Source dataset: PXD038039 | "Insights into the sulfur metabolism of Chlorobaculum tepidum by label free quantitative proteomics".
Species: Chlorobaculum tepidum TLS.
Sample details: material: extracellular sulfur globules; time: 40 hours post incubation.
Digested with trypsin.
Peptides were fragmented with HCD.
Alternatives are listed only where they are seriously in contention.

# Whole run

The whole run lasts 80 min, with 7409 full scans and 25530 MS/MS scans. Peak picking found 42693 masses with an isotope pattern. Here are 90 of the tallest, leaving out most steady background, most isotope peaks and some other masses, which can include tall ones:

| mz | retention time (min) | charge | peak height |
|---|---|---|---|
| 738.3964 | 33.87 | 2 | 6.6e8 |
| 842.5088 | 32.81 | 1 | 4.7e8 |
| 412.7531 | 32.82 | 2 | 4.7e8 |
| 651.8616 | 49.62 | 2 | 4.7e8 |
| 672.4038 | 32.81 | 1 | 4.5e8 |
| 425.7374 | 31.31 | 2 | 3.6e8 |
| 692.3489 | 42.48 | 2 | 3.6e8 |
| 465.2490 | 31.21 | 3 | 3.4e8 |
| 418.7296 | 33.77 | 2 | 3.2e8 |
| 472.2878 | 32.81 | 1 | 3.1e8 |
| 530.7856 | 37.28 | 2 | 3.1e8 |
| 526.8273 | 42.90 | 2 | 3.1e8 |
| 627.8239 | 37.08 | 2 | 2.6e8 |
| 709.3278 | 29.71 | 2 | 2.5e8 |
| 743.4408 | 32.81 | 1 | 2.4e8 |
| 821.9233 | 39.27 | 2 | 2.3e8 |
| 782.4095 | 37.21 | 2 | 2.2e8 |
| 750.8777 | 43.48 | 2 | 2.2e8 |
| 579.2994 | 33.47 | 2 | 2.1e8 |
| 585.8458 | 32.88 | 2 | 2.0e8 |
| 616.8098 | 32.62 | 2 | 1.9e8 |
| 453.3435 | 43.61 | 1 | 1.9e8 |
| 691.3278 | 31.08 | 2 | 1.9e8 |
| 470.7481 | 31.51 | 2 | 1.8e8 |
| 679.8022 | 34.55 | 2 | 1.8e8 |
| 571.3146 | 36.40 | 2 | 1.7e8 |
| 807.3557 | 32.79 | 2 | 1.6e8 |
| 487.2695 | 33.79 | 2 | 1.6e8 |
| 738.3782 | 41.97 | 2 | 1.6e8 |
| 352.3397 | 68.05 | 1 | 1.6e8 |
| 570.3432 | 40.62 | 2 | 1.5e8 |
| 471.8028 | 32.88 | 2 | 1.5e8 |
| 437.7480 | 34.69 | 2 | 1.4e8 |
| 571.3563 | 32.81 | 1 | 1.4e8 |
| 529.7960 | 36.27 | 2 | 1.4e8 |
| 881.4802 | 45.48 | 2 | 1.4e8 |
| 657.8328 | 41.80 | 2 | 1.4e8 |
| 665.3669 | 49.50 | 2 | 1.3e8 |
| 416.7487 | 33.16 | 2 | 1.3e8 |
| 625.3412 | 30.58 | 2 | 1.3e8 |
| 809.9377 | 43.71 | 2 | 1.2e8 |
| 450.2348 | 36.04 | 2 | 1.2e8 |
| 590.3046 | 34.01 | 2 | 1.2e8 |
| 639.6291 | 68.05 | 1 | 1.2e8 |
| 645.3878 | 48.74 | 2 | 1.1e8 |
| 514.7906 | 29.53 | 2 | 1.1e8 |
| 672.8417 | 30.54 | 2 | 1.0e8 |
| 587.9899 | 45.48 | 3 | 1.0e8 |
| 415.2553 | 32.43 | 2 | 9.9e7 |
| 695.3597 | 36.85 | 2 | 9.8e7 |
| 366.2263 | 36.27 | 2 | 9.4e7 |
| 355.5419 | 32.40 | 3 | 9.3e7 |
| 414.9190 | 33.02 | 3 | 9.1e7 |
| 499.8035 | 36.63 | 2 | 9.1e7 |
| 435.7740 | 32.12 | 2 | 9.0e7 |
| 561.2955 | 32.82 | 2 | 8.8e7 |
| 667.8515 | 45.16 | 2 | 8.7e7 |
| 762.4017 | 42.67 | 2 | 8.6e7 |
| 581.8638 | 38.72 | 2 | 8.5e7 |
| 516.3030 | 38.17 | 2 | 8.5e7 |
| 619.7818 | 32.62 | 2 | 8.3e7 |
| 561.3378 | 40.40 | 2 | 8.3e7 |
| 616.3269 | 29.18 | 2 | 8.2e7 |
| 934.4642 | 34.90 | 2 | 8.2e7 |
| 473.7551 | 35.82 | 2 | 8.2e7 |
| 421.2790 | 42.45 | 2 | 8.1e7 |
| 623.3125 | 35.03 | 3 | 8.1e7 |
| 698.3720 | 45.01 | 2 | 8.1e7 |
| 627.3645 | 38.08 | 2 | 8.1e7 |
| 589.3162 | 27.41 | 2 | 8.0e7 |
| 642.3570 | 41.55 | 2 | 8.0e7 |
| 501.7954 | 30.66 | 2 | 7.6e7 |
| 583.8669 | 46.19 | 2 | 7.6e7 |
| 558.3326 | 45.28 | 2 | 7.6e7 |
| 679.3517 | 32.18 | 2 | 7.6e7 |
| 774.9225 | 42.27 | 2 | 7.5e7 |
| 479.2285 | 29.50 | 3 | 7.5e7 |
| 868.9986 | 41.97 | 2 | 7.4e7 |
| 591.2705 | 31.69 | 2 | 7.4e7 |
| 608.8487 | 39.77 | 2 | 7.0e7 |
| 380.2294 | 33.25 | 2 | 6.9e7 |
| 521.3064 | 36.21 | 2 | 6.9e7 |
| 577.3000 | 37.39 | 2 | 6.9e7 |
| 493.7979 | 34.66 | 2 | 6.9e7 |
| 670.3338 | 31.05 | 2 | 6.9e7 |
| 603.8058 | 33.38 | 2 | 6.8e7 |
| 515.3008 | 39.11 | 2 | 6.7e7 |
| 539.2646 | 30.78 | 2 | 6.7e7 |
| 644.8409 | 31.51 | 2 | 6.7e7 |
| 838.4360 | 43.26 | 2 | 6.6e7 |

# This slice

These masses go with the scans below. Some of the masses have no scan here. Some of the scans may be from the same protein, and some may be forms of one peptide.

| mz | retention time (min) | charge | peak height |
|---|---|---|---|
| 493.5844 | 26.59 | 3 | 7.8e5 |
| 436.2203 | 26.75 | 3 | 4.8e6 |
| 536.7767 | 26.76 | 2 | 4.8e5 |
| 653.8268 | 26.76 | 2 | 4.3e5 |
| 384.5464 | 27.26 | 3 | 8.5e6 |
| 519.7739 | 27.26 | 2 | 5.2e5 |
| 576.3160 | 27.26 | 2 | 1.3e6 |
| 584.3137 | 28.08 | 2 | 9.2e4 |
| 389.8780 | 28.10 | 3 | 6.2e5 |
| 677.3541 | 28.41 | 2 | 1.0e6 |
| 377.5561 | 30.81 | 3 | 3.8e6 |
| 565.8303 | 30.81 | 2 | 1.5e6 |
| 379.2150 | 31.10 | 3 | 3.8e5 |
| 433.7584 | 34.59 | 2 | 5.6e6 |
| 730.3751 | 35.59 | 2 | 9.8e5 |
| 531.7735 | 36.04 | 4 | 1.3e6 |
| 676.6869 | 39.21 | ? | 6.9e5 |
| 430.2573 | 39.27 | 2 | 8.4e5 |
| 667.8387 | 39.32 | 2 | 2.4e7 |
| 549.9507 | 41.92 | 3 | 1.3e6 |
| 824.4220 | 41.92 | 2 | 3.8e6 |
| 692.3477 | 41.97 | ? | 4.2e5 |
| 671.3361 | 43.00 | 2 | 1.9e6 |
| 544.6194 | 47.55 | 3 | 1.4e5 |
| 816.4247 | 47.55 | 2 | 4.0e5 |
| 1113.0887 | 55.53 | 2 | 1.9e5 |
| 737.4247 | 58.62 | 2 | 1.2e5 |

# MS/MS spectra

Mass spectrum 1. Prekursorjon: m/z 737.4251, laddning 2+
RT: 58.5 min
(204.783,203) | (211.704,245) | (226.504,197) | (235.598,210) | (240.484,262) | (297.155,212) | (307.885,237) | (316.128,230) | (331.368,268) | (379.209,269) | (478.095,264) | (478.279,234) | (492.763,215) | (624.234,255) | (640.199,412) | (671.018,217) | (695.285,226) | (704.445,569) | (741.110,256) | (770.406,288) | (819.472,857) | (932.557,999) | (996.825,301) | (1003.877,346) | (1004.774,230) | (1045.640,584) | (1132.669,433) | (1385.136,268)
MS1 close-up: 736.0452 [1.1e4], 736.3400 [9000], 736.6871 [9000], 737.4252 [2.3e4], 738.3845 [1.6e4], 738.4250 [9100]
Peak assignments:
mz,ion
316.128,int. GGNS
379.209,y3
478.279,y4
704.445,y6
770.406,b8
819.472,y7
932.557,y8
1045.640,y9
1132.669,y10
Rank 1: LGGNSLLDILVFGR (near certain, 99%)
Source protein: succinate dehydrogenase (CT2042, Q8KAV9)

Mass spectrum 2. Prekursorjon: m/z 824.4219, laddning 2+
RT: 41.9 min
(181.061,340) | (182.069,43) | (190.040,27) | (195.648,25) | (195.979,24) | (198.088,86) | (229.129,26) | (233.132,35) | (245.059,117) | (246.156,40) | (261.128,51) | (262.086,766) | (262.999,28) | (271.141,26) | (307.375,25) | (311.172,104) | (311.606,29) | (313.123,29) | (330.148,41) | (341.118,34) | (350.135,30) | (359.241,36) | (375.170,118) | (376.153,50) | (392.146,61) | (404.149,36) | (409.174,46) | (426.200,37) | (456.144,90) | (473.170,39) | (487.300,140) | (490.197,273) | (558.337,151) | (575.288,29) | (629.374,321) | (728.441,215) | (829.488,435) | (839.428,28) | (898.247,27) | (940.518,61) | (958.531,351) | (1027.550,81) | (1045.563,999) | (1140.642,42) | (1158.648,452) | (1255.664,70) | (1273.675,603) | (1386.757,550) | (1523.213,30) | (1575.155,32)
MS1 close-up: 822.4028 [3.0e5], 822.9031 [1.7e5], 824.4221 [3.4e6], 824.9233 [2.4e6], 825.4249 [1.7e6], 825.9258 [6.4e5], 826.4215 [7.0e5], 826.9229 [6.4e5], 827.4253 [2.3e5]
Peak assignments:
mz,ion
198.088,b2-CH4SO
229.129,y2-NH3
233.132,int. M(+15.99)L-CO
245.059,b2-NH3
246.156,y2
261.128,int. M(+15.99)L
262.086,b2
271.141,int. AAGA
311.172,b3-CH4SO
359.241,y3
375.170,b3
376.153,int. M(+15.99)LD
426.200,b4-CH4SO
473.170,b4-NH3
487.300,y5
490.197,b4
558.337,y6
629.374,y7
728.441,y8
829.488,y9
940.518,y10-H2O
958.531,y10
1027.550,y11-H2O
1045.563,y11
1140.642,y12-H2O
1158.648,y12
1255.664,y13-H2O
1273.675,y13
1386.757,y14
Rank 1: NM(+15.99)LDLSETVAAGALAR (near certain, 99%)
Source protein: succinate dehydrogenase (CT2042, Q8KAV9)

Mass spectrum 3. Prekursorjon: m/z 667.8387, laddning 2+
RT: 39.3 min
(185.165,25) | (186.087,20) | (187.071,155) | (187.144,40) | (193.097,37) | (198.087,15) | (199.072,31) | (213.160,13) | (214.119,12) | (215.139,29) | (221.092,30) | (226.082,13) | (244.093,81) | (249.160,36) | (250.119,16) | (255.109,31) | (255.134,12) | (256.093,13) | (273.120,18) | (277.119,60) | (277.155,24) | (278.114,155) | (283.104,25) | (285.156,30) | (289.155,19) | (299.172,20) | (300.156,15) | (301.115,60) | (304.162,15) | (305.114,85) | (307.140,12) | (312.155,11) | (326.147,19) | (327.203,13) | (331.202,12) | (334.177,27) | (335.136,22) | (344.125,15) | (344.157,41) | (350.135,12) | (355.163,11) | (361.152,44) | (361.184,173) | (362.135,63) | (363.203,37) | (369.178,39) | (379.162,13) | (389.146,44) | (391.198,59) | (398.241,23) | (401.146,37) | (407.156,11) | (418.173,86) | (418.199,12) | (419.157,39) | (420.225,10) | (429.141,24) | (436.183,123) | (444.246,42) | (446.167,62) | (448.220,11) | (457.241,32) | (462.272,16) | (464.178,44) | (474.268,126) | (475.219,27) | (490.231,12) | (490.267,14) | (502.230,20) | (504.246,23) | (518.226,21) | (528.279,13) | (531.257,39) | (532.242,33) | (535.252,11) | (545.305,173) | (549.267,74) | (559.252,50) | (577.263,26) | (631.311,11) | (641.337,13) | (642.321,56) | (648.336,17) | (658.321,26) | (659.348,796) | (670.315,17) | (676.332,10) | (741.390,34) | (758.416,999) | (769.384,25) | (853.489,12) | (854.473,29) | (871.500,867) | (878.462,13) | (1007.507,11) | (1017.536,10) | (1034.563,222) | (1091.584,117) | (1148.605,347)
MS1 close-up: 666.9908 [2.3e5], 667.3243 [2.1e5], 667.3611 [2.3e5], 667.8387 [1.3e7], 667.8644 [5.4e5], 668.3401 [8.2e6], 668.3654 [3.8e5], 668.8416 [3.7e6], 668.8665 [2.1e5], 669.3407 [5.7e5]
Peak assignments:
mz,ion
185.165,int. LV-CO
186.087,int. NA
187.071,b2
193.097,int. GY-CO
213.160,int. LV
214.119,int. VN
221.092,int. GY
226.082,b3-H2O
244.093,b3
249.160,int. YL-CO
273.120,a4
277.155,int. YL
278.114,int. GGY
283.104,b4-H2O
285.156,int. VNA
299.172,int. NAL
300.156,int. LGE
301.115,b4
304.162,y2
327.203,int. LVN
334.177,int. GYL
344.157,y3-NH3
361.184,y3
391.198,int. GGYL
398.241,int. LVNA
407.156,int. EGGY
436.183,a5
446.167,b5-H2O
457.241,y4-NH3
464.178,b5
474.268,y4
490.267,int. YLVN
528.279,y5-NH3
545.305,y5
549.267,a6
559.252,b6-H2O
577.263,b6
641.337,y6-H2O
642.321,y6-NH3
648.336,a7
658.321,b7-H2O
659.348,y6
676.332,b7
741.390,y7-NH3
758.416,y7
853.489,y8-H2O
854.473,y8-NH3
871.500,y8
1017.536,y9-NH3
1034.563,y9
1091.584,y10
1148.605,y11
Rank 1: GEGGYLVNALGER (near certain, 99%)
Source protein: succinate dehydrogenase (CT2042, Q8KAV9)

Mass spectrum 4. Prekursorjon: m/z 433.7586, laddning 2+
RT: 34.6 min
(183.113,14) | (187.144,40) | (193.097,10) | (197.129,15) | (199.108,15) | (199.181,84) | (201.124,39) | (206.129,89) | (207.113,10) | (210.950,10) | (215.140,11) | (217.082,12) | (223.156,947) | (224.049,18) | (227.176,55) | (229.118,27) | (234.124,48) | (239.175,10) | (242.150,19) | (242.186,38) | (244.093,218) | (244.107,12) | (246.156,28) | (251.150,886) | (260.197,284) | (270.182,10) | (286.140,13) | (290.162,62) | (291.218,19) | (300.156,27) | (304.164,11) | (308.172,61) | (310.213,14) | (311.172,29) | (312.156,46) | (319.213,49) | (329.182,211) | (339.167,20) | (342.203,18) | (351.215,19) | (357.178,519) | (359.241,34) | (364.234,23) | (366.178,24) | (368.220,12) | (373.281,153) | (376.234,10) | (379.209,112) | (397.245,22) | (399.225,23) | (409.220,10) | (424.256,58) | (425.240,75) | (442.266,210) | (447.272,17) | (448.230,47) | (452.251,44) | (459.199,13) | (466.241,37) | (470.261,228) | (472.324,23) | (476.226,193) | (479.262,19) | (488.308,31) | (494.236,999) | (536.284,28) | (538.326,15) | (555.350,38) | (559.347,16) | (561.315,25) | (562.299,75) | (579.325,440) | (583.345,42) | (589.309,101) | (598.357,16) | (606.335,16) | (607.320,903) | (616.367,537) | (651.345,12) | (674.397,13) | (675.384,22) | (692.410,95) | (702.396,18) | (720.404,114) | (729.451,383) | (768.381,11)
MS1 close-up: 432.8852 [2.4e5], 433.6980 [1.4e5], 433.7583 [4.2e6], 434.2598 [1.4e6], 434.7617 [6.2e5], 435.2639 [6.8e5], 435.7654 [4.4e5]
Peak assignments:
mz,ion
199.181,int. LI-CO
201.124,int. DL-CO
223.156,a2
227.176,int. LI
229.118,int. DL
242.150,int. LGA
242.186,y2-H2O
244.093,int. GAD
251.150,b2
260.197,y2
290.162,b3-H2O
300.156,int. ADL
304.164,b6++
308.172,b3
342.203,int. DLI
351.215,a4
357.178,int. LGAD
373.281,y3
379.209,b4
466.241,a5
476.226,b5-H2O
488.308,y4
494.236,b5
559.347,y5
579.325,a6
589.309,b6-H2O
598.357,y6-H2O
607.320,b6
616.367,y6
692.410,a7
702.396,b7-H2O
720.404,b7
729.451,y7
Rank 1: HLGADLIK (near certain, 99%)
Source protein: succinate dehydrogenase (CT2042, Q8KAV9)

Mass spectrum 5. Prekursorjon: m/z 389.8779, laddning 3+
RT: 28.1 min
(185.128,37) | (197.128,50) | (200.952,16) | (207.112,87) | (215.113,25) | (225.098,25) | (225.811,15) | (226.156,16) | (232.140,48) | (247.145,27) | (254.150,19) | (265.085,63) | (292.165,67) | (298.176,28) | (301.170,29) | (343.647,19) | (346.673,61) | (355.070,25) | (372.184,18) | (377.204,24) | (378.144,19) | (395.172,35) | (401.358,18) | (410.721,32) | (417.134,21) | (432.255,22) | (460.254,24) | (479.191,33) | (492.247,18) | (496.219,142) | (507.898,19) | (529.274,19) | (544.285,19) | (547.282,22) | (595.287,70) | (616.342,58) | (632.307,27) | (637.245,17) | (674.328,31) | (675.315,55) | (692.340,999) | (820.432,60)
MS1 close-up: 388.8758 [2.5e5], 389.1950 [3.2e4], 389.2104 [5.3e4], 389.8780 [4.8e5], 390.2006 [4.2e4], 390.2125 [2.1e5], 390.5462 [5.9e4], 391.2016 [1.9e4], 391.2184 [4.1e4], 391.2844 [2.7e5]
Peak assignments:
mz,ion
185.128,b2
197.128,int. PV
215.113,y2-NH3
226.156,int. KP
232.140,y2
265.085,int. TM(+31.99)
292.165,int. YK
298.176,int. PVT
346.673,y6++
378.144,y3-NH3
395.172,y3
410.721,y7++
460.254,int. AYKP
479.191,y4-NH3
496.219,y4
595.287,y5
674.328,y6-H2O
675.315,y6-NH3
692.340,y6
820.432,y7
Rank 1: LAYKPVTM(+31.99)GR (very likely, 90%)
Source protein: succinate dehydrogenase (CT2042, Q8KAV9)

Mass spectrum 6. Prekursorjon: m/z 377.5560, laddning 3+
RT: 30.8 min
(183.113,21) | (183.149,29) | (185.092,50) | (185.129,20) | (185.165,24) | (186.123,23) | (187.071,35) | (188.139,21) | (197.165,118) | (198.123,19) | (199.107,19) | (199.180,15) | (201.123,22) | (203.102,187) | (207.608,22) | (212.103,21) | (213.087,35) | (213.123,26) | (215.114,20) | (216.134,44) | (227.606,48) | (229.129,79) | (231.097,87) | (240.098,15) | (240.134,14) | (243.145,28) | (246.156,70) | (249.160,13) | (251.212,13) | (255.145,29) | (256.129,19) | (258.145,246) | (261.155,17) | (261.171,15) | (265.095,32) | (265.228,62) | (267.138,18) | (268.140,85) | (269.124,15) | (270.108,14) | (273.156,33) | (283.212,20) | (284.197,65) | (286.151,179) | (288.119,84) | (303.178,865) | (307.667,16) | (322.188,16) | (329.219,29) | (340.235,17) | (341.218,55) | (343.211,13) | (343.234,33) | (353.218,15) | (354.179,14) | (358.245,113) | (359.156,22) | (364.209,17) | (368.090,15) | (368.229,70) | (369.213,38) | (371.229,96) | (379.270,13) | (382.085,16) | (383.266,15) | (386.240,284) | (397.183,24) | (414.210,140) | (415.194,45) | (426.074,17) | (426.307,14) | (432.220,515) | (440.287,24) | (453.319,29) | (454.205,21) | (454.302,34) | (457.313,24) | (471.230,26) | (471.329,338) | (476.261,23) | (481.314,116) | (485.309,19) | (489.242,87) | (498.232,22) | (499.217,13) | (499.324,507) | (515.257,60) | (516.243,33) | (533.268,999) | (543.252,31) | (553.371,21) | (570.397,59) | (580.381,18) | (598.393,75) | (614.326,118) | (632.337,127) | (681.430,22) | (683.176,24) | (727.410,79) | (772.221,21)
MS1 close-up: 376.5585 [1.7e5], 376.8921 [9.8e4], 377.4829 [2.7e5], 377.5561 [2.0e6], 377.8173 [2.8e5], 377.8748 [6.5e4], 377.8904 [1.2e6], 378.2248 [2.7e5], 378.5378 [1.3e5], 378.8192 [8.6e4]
Peak assignments:
mz,ion
183.113,int. VT-H2O
187.071,int. EG
188.139,a2
198.123,b2-H2O
199.107,b2-NH3
201.123,int. VT
203.102,int. TE-CO
207.608,y4-H2O++
213.087,int. TE-H2O
216.134,b2
229.129,y2-NH3
231.097,int. TE
240.134,int. SGL-H2O
246.156,y2
255.145,b3-H2O
256.129,b3-NH3
258.145,int. SGL
267.138,y5++
270.108,int. TEG-H2O
273.156,b3
284.197,int. GLL
286.151,y3-NH3
288.119,int. TEG
303.178,y3
307.667,y6-H2O++
341.218,b7-H2O++
358.245,a4
359.156,int. TEGA
364.209,y7-H2O++
368.229,b4-H2O
369.213,b4-NH3
371.229,int. SGLL
383.266,int. GLLV
386.240,b4
414.210,y4-H2O
415.194,y4-NH3
432.220,y4
471.329,a5
481.314,b5-H2O
499.324,b5
515.257,y5-H2O
516.243,y5-NH3
533.268,y5
570.397,a6
580.381,b6-H2O
598.393,b6
614.326,y6-H2O
632.337,y6
681.430,b7-H2O
727.410,y7-H2O
Rank 1: KSGLLVTEGAR (near certain, 99%)
Source protein: succinate dehydrogenase (CT2042, Q8KAV9)

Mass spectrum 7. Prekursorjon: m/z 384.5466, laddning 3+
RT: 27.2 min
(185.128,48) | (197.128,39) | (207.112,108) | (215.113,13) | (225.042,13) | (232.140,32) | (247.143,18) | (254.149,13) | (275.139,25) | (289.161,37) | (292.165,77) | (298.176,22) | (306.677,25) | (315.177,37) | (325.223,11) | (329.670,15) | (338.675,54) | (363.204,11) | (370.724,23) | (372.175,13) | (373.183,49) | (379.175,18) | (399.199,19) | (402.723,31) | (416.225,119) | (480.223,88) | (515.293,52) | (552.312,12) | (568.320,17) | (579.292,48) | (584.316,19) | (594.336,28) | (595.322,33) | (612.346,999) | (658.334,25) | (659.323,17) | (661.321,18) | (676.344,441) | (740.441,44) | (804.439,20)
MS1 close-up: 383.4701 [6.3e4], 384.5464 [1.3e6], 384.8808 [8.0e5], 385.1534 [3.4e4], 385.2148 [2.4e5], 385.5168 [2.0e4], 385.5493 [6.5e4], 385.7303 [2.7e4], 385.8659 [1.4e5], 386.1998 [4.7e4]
Compared with scan 5, this peptide measures about 15.99 Da lighter. The peaks in common include that scan's b2 and y2. Shifted by that mass, divided by the ion's charge: that scan's y3 to 379.175, y4 to 480.223, y5 to 579.292, y6 to 676.344, y6++ to 338.675.
Peak assignments:
mz,ion
185.128,b2
215.113,y2-NH3
232.140,y2
298.176,int. PVT
306.677,y6-CH4SO++
315.177,y3-CH4SO
325.223,int. KPV
329.670,y6-H2O++
338.675,y6++
363.204,int. AYK
370.724,y7-CH4SO++
379.175,y3
402.723,y7++
416.225,y4-CH4SO
480.223,y4
515.293,y5-CH4SO
579.292,y5
612.346,y6-CH4SO
658.334,y6-H2O
659.323,y6-NH3
676.344,y6
740.441,y7-CH4SO
804.439,y7
Rank 1: LAYKPVTM(+15.99)GR (near certain, 99%)
Source protein: succinate dehydrogenase (CT2042, Q8KAV9)

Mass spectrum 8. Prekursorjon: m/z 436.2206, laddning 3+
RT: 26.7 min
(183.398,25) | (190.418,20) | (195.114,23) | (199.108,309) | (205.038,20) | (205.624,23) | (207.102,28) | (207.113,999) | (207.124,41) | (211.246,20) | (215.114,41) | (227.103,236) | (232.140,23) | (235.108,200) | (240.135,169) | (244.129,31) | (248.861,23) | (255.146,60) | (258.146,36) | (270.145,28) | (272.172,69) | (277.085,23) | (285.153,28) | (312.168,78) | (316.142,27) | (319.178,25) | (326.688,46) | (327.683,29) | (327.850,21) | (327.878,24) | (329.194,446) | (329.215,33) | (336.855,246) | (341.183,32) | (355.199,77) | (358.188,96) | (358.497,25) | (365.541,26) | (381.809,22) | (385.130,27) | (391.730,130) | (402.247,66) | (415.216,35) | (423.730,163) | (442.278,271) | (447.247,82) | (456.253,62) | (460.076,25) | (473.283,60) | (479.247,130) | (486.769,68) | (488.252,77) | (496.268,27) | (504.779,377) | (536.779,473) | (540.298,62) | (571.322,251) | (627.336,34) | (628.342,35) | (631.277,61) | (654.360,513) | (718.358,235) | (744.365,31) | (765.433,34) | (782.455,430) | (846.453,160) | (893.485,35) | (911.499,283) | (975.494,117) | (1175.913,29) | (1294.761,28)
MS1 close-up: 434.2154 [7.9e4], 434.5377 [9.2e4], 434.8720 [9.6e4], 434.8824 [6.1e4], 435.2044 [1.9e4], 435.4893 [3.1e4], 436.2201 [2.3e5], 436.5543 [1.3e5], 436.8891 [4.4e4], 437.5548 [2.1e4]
Peak assignments:
mz,ion
199.108,int. PE-CO
207.113,a2
227.103,int. PE
235.108,b2
240.135,int. EK-H2O
255.146,y2-NH3
258.146,int. EK
272.172,y2
277.085,int. M(+15.99)E
312.168,y3-NH3
329.194,y3
355.199,int. PEK
358.188,y9+++
391.730,y7-CH4SO++
415.216,y7-NH3++
423.730,y7++
442.278,y4
456.253,y8-CH4SO++
479.247,y8-H2O++
488.252,y8++
504.779,y9-CH4SO++
536.779,y9++
571.322,y5
631.277,int. PEKM(+15.99)E
654.360,y6-CH4SO
718.358,y6
744.365,int. PEKM(+15.99)EL
782.455,y7-CH4SO
846.453,y7
911.499,y8-CH4SO
975.494,y8
Rank 1: YAPEKM(+15.99)ELGPR (near certain, 99%)
Source protein: succinate dehydrogenase (CT2042, Q8KAV9)

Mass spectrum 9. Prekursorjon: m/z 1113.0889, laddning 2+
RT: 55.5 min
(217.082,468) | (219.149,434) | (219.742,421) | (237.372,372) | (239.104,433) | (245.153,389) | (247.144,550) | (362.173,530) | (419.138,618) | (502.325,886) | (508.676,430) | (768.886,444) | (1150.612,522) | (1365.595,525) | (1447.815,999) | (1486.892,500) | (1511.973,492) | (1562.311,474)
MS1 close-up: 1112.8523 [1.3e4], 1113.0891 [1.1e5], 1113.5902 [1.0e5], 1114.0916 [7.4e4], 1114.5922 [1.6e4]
Peak assignments:
mz,ion
219.149,a2
247.144,b2
362.173,b3
419.138,int. DTSD
502.325,y4
1447.815,y12
Rank 1: VFDTSDIYNTNLLQVLELK (toss-up, 60%)
Source protein: succinate dehydrogenase (CT2042, Q8KAV9), if the peptide is right

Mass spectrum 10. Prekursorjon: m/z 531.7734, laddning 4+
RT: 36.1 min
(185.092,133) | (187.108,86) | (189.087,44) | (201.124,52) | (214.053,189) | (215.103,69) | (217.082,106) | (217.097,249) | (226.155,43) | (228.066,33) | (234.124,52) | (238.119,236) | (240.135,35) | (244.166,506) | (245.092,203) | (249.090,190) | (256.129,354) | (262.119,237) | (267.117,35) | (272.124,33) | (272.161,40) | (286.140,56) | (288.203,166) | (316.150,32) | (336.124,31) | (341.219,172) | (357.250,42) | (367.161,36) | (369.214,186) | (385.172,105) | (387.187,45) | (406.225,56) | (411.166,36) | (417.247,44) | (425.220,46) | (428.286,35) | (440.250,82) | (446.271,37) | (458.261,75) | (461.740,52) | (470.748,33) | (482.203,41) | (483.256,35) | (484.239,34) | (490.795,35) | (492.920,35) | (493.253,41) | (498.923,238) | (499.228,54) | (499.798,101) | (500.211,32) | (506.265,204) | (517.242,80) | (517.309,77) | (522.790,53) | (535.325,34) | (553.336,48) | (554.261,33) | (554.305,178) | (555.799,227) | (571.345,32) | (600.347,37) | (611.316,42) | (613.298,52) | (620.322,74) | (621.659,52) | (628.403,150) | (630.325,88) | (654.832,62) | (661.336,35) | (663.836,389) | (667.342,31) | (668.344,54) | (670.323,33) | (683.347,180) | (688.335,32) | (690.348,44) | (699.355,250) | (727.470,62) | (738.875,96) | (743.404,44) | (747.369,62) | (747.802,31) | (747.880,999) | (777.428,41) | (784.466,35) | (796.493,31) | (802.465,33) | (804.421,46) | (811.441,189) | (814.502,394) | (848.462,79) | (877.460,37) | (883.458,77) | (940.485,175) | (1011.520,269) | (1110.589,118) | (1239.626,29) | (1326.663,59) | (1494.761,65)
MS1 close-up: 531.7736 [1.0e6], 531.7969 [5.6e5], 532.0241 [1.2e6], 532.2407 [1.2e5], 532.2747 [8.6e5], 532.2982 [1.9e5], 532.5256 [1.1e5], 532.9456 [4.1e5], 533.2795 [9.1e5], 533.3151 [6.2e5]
Peak assignments:
mz,ion
185.092,int. PS
189.087,int. SE-CO
217.082,int. SE
234.124,a2
238.119,int. PSA-H2O
245.092,b2-NH3
256.129,int. PSA
262.119,b2
272.161,int. SAI
288.203,y2
316.150,int. SEV
369.214,int. PSAI
385.172,int. PASE
387.187,int. EKE
406.225,y6++
417.247,y3
461.740,y7-H2O++
470.748,y7++
484.239,int. PASEV
498.923,y13+++
499.228,b5-H2O
500.211,b5-NH3
506.265,y8++
517.242,b5
554.305,y4
555.799,y9++
611.316,y10-H2O++
613.298,b6-NH3
620.322,y10++
621.659,y17+++
630.325,b6
654.832,y11-H2O++
663.836,y11++
683.347,y5
690.348,y12-H2O++
699.355,y12++
738.875,y13-H2O++
747.880,y13++
804.421,y14++
811.441,y6
883.458,y16++
940.485,y7
1011.520,y8
1110.589,y9
1239.626,y10
1326.663,y11
1494.761,y13
Rank 1: FNPSAIPASEVAEKEHELR (near certain, 99%)
Source protein: succinate dehydrogenase (CT2042, Q8KAV9)

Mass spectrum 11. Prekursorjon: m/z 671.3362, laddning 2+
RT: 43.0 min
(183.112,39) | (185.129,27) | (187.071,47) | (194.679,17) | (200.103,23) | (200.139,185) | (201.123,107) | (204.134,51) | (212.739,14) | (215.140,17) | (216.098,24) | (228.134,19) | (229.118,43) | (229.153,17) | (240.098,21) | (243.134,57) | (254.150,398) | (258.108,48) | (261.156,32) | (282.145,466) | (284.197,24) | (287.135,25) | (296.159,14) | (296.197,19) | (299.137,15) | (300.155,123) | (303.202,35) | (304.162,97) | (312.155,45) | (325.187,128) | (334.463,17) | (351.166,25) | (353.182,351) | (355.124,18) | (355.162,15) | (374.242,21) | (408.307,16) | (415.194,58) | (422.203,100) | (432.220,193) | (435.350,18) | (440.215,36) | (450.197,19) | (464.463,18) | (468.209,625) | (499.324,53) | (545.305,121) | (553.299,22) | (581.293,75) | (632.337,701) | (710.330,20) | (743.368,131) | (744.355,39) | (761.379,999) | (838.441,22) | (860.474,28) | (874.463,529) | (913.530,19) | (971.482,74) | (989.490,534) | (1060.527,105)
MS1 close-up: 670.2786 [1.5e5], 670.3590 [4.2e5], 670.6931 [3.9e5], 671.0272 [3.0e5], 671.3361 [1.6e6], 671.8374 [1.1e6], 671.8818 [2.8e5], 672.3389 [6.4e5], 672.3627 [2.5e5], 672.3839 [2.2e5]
Peak assignments:
mz,ion
183.112,int. SL-H2O
185.129,int. IA
187.071,int. AD
201.123,int. SL
215.140,int. IE-CO
229.118,int. DI
240.098,int. QE-H2O
243.134,int. IE
254.150,a3
258.108,int. QE
282.145,b3
287.135,y2-NH3
300.155,int. IAD
304.162,y2
325.187,a4
353.182,b4
415.194,y3-NH3
432.220,y3
440.215,a5
450.197,b5-H2O
468.209,b5
545.305,y4
553.299,a6
581.293,b6
632.337,y5
710.330,b7
743.368,y6-H2O
744.355,y6-NH3
761.379,y6
874.463,y7
971.482,y8-H2O
989.490,y8
1060.527,y9
Rank 1: (-17.03)-QGIADIESLQER (near certain, 99%)
Source protein: succinate dehydrogenase (CT2042, Q8KAV9)

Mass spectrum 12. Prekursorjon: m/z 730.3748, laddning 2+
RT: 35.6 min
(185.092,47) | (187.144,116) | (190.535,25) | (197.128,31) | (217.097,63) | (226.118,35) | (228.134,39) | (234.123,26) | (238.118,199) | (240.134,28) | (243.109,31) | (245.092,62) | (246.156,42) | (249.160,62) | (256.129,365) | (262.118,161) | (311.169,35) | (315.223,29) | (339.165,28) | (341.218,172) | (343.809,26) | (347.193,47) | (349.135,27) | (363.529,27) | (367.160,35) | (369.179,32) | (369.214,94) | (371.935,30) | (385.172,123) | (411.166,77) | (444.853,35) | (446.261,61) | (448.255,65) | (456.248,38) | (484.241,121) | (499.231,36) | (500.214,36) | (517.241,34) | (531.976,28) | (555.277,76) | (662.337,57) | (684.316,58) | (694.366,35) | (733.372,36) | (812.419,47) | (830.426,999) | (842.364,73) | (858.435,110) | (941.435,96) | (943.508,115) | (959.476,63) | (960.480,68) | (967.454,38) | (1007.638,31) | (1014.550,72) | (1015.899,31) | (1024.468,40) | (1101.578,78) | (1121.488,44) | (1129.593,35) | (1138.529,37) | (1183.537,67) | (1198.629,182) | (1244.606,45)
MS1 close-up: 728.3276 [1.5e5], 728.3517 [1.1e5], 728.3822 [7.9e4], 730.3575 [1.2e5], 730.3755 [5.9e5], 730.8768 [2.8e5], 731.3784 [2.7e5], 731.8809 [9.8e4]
Compared with scan 10, the neutral mass is about 664.33 Da lighter. Shared peaks include scan 10's b2 and b5. Moved by the same mass: that scan's y8 to 347.193 (y3 here), y9 to 446.261 (y4 here), y11 to 662.337 (y6 here), y13 to 830.426 (y8 here).
Peak assignments:
mz,ion
185.092,int. PS
234.123,a2
238.118,int. PSA-H2O
245.092,b2-NH3
256.129,int. PSA
262.118,b2
347.193,y3
369.214,int. PSAI
385.172,int. PASE
446.261,y4
484.241,int. PASEV
499.231,b5-H2O
500.214,b5-NH3
517.241,b5
555.277,int. PASEVA
662.337,y6
733.372,y7
812.419,y8-H2O
830.426,y8
943.508,y9
1014.550,y10
1101.578,y11
1198.629,y12
Rank 1: FNPSAIPASEVAEK (near certain, 99%)
Source protein: succinate dehydrogenase (CT2042, Q8KAV9)

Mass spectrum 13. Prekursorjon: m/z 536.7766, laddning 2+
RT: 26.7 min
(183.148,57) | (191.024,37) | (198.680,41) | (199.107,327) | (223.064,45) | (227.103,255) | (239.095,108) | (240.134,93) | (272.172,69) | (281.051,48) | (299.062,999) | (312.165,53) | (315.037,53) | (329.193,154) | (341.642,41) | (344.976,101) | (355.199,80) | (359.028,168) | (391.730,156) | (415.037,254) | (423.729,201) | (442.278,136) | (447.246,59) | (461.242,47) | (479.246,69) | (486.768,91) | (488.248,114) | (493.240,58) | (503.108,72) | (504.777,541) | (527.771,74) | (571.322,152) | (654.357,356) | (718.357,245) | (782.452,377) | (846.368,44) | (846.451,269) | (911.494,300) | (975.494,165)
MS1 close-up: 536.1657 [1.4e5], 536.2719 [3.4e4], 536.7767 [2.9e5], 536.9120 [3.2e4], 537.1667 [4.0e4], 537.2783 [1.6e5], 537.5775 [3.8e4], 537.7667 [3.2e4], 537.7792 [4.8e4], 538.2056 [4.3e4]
Compared with scan 8, this peptide measures about 234.10 Da lighter. The two peak together, so the shorter may have broken off the longer in the ion source. Shared peaks include that scan's y3, y4, y5, y6, y7, y7++, y8 and y8++.
Peak assignments:
mz,ion
199.107,a2
227.103,b2
272.172,y2
312.165,y3-NH3
329.193,y3
355.199,b3
391.730,y7-CH4SO++
423.729,y7++
442.278,y4
479.246,y8-H2O++
488.248,y8++
504.777,precursor-CH4SO++
527.771,precursor-H2O++
571.322,y5
654.357,y6-CH4SO
718.357,y6
782.452,y7-CH4SO
846.451,y7
911.494,y8-CH4SO
975.494,y8
Rank 1: PEKM(+15.99)ELGPR (near certain, 99%)
Source protein: succinate dehydrogenase (CT2042, Q8KAV9)

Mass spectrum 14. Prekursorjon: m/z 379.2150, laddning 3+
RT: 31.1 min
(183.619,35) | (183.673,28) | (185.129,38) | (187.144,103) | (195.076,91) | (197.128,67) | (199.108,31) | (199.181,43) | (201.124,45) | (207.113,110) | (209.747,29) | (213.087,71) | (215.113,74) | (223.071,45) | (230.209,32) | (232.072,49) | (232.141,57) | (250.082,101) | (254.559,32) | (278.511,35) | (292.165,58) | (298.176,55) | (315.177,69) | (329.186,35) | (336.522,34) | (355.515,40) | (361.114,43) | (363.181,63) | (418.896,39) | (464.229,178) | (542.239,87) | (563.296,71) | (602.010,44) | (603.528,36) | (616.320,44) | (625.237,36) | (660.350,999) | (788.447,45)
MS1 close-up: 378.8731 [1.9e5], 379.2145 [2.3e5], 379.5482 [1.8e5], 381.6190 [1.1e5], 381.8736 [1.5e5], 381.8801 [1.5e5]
Compared with scan 7, this peptide measures about 15.99 Da lighter. The peaks in common include that scan's b2 and y2. Shifted by that mass: that scan's y3 to 363.181, y4 to 464.229, y5 to 563.296, y6 to 660.350, y7 to 788.447.
Peak assignments:
mz,ion
185.129,b2
197.128,int. PV
201.124,int. VT
215.113,y2-NH3
232.141,y2
292.165,int. YK
298.176,int. PVT
363.181,y3
464.229,y4
563.296,y5
660.350,y6
788.447,y7
Rank 1: LAYKPVTMGR (near certain, 99%)
Source protein: succinate dehydrogenase (CT2042, Q8KAV9)

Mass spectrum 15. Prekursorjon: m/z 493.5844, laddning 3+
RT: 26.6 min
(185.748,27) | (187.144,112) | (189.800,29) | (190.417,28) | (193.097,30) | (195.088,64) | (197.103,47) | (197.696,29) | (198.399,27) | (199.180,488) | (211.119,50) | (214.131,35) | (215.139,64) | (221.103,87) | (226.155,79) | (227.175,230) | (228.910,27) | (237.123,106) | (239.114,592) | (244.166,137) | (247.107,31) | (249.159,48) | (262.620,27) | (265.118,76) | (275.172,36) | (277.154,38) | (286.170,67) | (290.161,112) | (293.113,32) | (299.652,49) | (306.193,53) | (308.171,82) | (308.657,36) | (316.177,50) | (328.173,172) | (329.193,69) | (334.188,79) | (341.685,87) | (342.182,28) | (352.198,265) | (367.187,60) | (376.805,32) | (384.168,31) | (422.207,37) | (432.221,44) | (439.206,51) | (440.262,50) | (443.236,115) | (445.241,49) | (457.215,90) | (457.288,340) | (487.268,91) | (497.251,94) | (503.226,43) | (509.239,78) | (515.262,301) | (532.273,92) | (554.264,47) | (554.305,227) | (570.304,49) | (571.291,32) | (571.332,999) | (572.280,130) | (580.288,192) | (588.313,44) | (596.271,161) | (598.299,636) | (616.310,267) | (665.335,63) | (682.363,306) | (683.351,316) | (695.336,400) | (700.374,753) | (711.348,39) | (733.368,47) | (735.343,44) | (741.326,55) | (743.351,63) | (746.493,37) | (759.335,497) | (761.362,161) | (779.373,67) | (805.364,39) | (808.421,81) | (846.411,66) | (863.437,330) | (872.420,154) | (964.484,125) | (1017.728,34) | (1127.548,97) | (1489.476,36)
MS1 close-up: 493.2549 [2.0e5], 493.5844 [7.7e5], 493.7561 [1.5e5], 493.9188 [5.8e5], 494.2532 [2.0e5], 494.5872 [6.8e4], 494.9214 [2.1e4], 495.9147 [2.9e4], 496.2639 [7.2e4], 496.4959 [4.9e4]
Peak assignments:
mz,ion
187.144,int. TI-CO
211.119,a2
214.131,int. GR
215.139,int. TI
221.103,b2-H2O
226.155,y2-H2O
237.123,int. YT-CO
239.114,b2
244.166,y2
247.107,int. YT-H2O
249.159,int. IY-CO
265.118,int. YT
277.154,int. IY
286.170,y5++
293.113,int. YE
299.652,b5-H2O++
308.657,b5++
328.173,int. NGR
334.188,b3-H2O
341.685,y6-H2O++
352.198,b3
432.221,y7++
440.262,y4-NH3
457.215,int. ENGR
457.288,y4
487.268,a4
497.251,b4-H2O
515.262,b4
554.305,y5-NH3
571.332,y5
588.313,a5
598.299,b5-H2O
616.310,b5
682.363,y6-H2O
683.351,y6-NH3
700.374,y6
761.362,b6-H2O
779.373,b6
846.411,y7-NH3
863.437,y7
964.484,y8
1127.548,y9
Rank 1: HTIYTYENGRPK (near certain, 99%)
Source protein: succinate dehydrogenase (CT2042, Q8KAV9)
Probable co-eluting peptide: ILYSSM(+15.99)QK, charge 2, m/z 493.25; its peaks: b2 227.175, y2 275.172, y3 422.207, y4 509.239, y5 596.271, y6 759.335, y7 872.420

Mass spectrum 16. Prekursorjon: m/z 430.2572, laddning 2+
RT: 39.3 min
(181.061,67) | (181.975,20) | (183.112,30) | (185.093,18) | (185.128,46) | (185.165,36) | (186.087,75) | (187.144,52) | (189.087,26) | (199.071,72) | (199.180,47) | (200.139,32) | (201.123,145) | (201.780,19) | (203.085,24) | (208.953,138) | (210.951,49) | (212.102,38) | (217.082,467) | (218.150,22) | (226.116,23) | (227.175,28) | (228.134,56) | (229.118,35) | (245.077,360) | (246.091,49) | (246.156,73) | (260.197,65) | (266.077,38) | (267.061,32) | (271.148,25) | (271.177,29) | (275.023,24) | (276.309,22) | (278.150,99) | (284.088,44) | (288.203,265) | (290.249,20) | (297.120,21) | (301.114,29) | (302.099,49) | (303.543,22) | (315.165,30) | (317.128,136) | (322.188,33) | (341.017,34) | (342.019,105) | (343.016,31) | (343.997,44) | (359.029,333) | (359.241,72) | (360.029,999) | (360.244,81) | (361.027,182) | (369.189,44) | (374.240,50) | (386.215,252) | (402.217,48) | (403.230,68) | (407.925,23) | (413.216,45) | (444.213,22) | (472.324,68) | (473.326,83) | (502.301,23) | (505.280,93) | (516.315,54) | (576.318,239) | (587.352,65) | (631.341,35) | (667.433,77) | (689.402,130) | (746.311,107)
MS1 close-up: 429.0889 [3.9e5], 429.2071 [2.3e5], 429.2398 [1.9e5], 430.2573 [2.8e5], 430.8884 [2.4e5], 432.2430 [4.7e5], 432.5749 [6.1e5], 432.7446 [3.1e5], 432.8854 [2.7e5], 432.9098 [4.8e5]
Peak assignments:
mz,ion
260.197,y2
374.240,y3
505.280,y4
576.318,y5
689.402,y6
Rank 1: GLIAMNIK (very likely, 90%)
Source protein: succinate dehydrogenase (CT2042, Q8KAV9)

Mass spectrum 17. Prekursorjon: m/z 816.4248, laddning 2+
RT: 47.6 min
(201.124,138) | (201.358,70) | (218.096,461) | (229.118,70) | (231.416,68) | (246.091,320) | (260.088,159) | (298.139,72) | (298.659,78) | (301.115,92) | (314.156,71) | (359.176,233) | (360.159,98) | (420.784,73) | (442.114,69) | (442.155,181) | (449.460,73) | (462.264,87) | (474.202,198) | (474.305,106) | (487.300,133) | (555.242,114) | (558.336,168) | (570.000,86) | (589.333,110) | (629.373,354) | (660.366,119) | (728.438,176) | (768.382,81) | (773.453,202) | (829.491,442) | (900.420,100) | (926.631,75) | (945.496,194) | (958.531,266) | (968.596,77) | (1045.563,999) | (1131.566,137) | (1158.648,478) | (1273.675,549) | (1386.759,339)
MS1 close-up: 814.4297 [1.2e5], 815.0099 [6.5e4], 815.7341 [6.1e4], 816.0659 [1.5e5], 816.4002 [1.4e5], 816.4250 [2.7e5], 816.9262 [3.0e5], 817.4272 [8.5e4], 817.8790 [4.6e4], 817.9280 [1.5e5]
Against scan 2, this peptide measures about 15.99 Da lighter. The peaks in common include scan 2's y7, y8, y9, y10, y11, y12, y13 and y14. Shifted by that mass: that scan's b2 to 246.091, b3 to 359.176, b4 to 474.202.
Peak assignments:
mz,ion
201.124,int. LS
218.096,a2
229.118,int. LD
246.091,b2
359.176,b3
360.159,int. MLD
474.202,b4
487.300,y5
558.336,y6
629.373,y7
728.438,y8
829.491,y9
958.531,y10
1045.563,y11
1158.648,y12
1273.675,y13
1386.759,y14
Rank 1: NMLDLSETVAAGALAR (near certain, 99%)
Source protein: succinate dehydrogenase (CT2042, Q8KAV9)

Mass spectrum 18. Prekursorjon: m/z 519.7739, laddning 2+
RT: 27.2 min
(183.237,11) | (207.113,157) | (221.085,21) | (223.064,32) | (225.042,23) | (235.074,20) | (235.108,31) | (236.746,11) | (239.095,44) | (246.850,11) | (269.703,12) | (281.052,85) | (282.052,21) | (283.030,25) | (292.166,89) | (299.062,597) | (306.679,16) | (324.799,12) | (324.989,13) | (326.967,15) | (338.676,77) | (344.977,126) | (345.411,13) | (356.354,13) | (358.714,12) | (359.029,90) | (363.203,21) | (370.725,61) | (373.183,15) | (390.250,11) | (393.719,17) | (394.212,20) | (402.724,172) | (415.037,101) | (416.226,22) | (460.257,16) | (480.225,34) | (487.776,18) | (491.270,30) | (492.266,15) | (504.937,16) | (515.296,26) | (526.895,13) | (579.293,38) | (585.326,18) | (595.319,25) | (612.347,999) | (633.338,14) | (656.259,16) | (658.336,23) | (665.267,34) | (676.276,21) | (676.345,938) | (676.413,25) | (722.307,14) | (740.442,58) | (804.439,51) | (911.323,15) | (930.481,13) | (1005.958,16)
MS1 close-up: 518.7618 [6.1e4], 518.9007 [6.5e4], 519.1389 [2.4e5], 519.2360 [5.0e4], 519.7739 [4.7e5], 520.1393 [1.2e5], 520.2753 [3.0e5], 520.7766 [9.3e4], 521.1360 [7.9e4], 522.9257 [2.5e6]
Against scan 7, this peptide measures about 113.08 Da lighter. The two peak together, so the shorter may have broken off the longer in the ion source. Shared peaks include that scan's y4, y5, y6, y6++, y7 and y7++.
Peak assignments:
mz,ion
207.113,a2
235.108,b2
306.679,y6-CH4SO++
338.676,y6++
363.203,b3
370.725,y7-CH4SO++
393.719,y7-H2O++
394.212,y7-NH3++
402.724,y7++
416.226,y4-CH4SO
460.257,b4
480.225,y4
487.776,precursor-CH4SO++
515.296,y5-CH4SO
579.293,y5
612.347,y6-CH4SO
658.336,y6-H2O
676.345,y6
740.442,y7-CH4SO
804.439,y7
Rank 1: AYKPVTM(+15.99)GR (very likely, 95%)
Source protein: succinate dehydrogenase (CT2042, Q8KAV9)

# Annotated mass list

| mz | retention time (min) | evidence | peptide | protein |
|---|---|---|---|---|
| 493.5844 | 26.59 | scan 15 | HTIYTYENGRPK | succinate dehydrogenase (Q8KAV9) |
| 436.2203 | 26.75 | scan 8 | YAPEKM(+15.99)ELGPR | succinate dehydrogenase (Q8KAV9) |
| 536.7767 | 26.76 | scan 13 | PEKM(+15.99)ELGPR | succinate dehydrogenase (Q8KAV9) |
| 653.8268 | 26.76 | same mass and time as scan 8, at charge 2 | YAPEKM(+15.99)ELGPR | succinate dehydrogenase (Q8KAV9) |
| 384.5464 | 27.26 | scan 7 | LAYKPVTM(+15.99)GR | succinate dehydrogenase (Q8KAV9) |
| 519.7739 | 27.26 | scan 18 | AYKPVTM(+15.99)GR | succinate dehydrogenase (Q8KAV9) |
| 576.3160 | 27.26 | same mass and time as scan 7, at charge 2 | LAYKPVTM(+15.99)GR | succinate dehydrogenase (Q8KAV9) |
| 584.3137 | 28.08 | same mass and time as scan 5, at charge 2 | LAYKPVTM(+31.99)GR | succinate dehydrogenase (Q8KAV9) |
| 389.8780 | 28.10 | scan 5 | LAYKPVTM(+31.99)GR | succinate dehydrogenase (Q8KAV9) |
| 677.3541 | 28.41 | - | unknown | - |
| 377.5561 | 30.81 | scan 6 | KSGLLVTEGAR | succinate dehydrogenase (Q8KAV9) |
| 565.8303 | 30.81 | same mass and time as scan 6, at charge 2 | KSGLLVTEGAR | succinate dehydrogenase (Q8KAV9) |
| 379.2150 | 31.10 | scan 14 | LAYKPVTMGR | succinate dehydrogenase (Q8KAV9) |
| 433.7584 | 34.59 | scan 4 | HLGADLIK | succinate dehydrogenase (Q8KAV9) |
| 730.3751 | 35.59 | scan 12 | FNPSAIPASEVAEK | succinate dehydrogenase (Q8KAV9) |
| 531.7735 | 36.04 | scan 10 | FNPSAIPASEVAEKEHELR | succinate dehydrogenase (Q8KAV9) |
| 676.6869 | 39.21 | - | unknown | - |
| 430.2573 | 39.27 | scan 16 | GLIAMNIK | succinate dehydrogenase (Q8KAV9) |
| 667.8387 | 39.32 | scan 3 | GEGGYLVNALGER | succinate dehydrogenase (Q8KAV9) |
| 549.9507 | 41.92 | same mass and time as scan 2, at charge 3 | NM(+15.99)LDLSETVAAGALAR | succinate dehydrogenase (Q8KAV9) |
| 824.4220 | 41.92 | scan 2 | NM(+15.99)LDLSETVAAGALAR | succinate dehydrogenase (Q8KAV9) |
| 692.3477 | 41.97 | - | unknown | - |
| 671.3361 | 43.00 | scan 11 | (-17.03)-QGIADIESLQER | succinate dehydrogenase (Q8KAV9) |
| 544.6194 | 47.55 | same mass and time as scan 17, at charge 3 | NMLDLSETVAAGALAR | succinate dehydrogenase (Q8KAV9) |
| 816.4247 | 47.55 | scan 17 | NMLDLSETVAAGALAR | succinate dehydrogenase (Q8KAV9) |
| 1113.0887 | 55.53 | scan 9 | VFDTSDIYNTNLLQVLELK (uncertain) | succinate dehydrogenase (Q8KAV9), if the peptide is right |
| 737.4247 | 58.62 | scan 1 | LGGNSLLDILVFGR | succinate dehydrogenase (Q8KAV9) |

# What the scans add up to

- Scans 1, 2, 3, 4, 5, 6, 7, 8, 10, 11, 12, 13, 14, 15, 16, 17 and 18: 14 peptides of succinate dehydrogenase (CT2042, Q8KAV9). These scans cover residues 170-177, 240-263, 268-278, 309-316, 382-395, 408-426, 464-475, 500-515 and 538-559 of its 567 residues. Scan 9 may belong here too.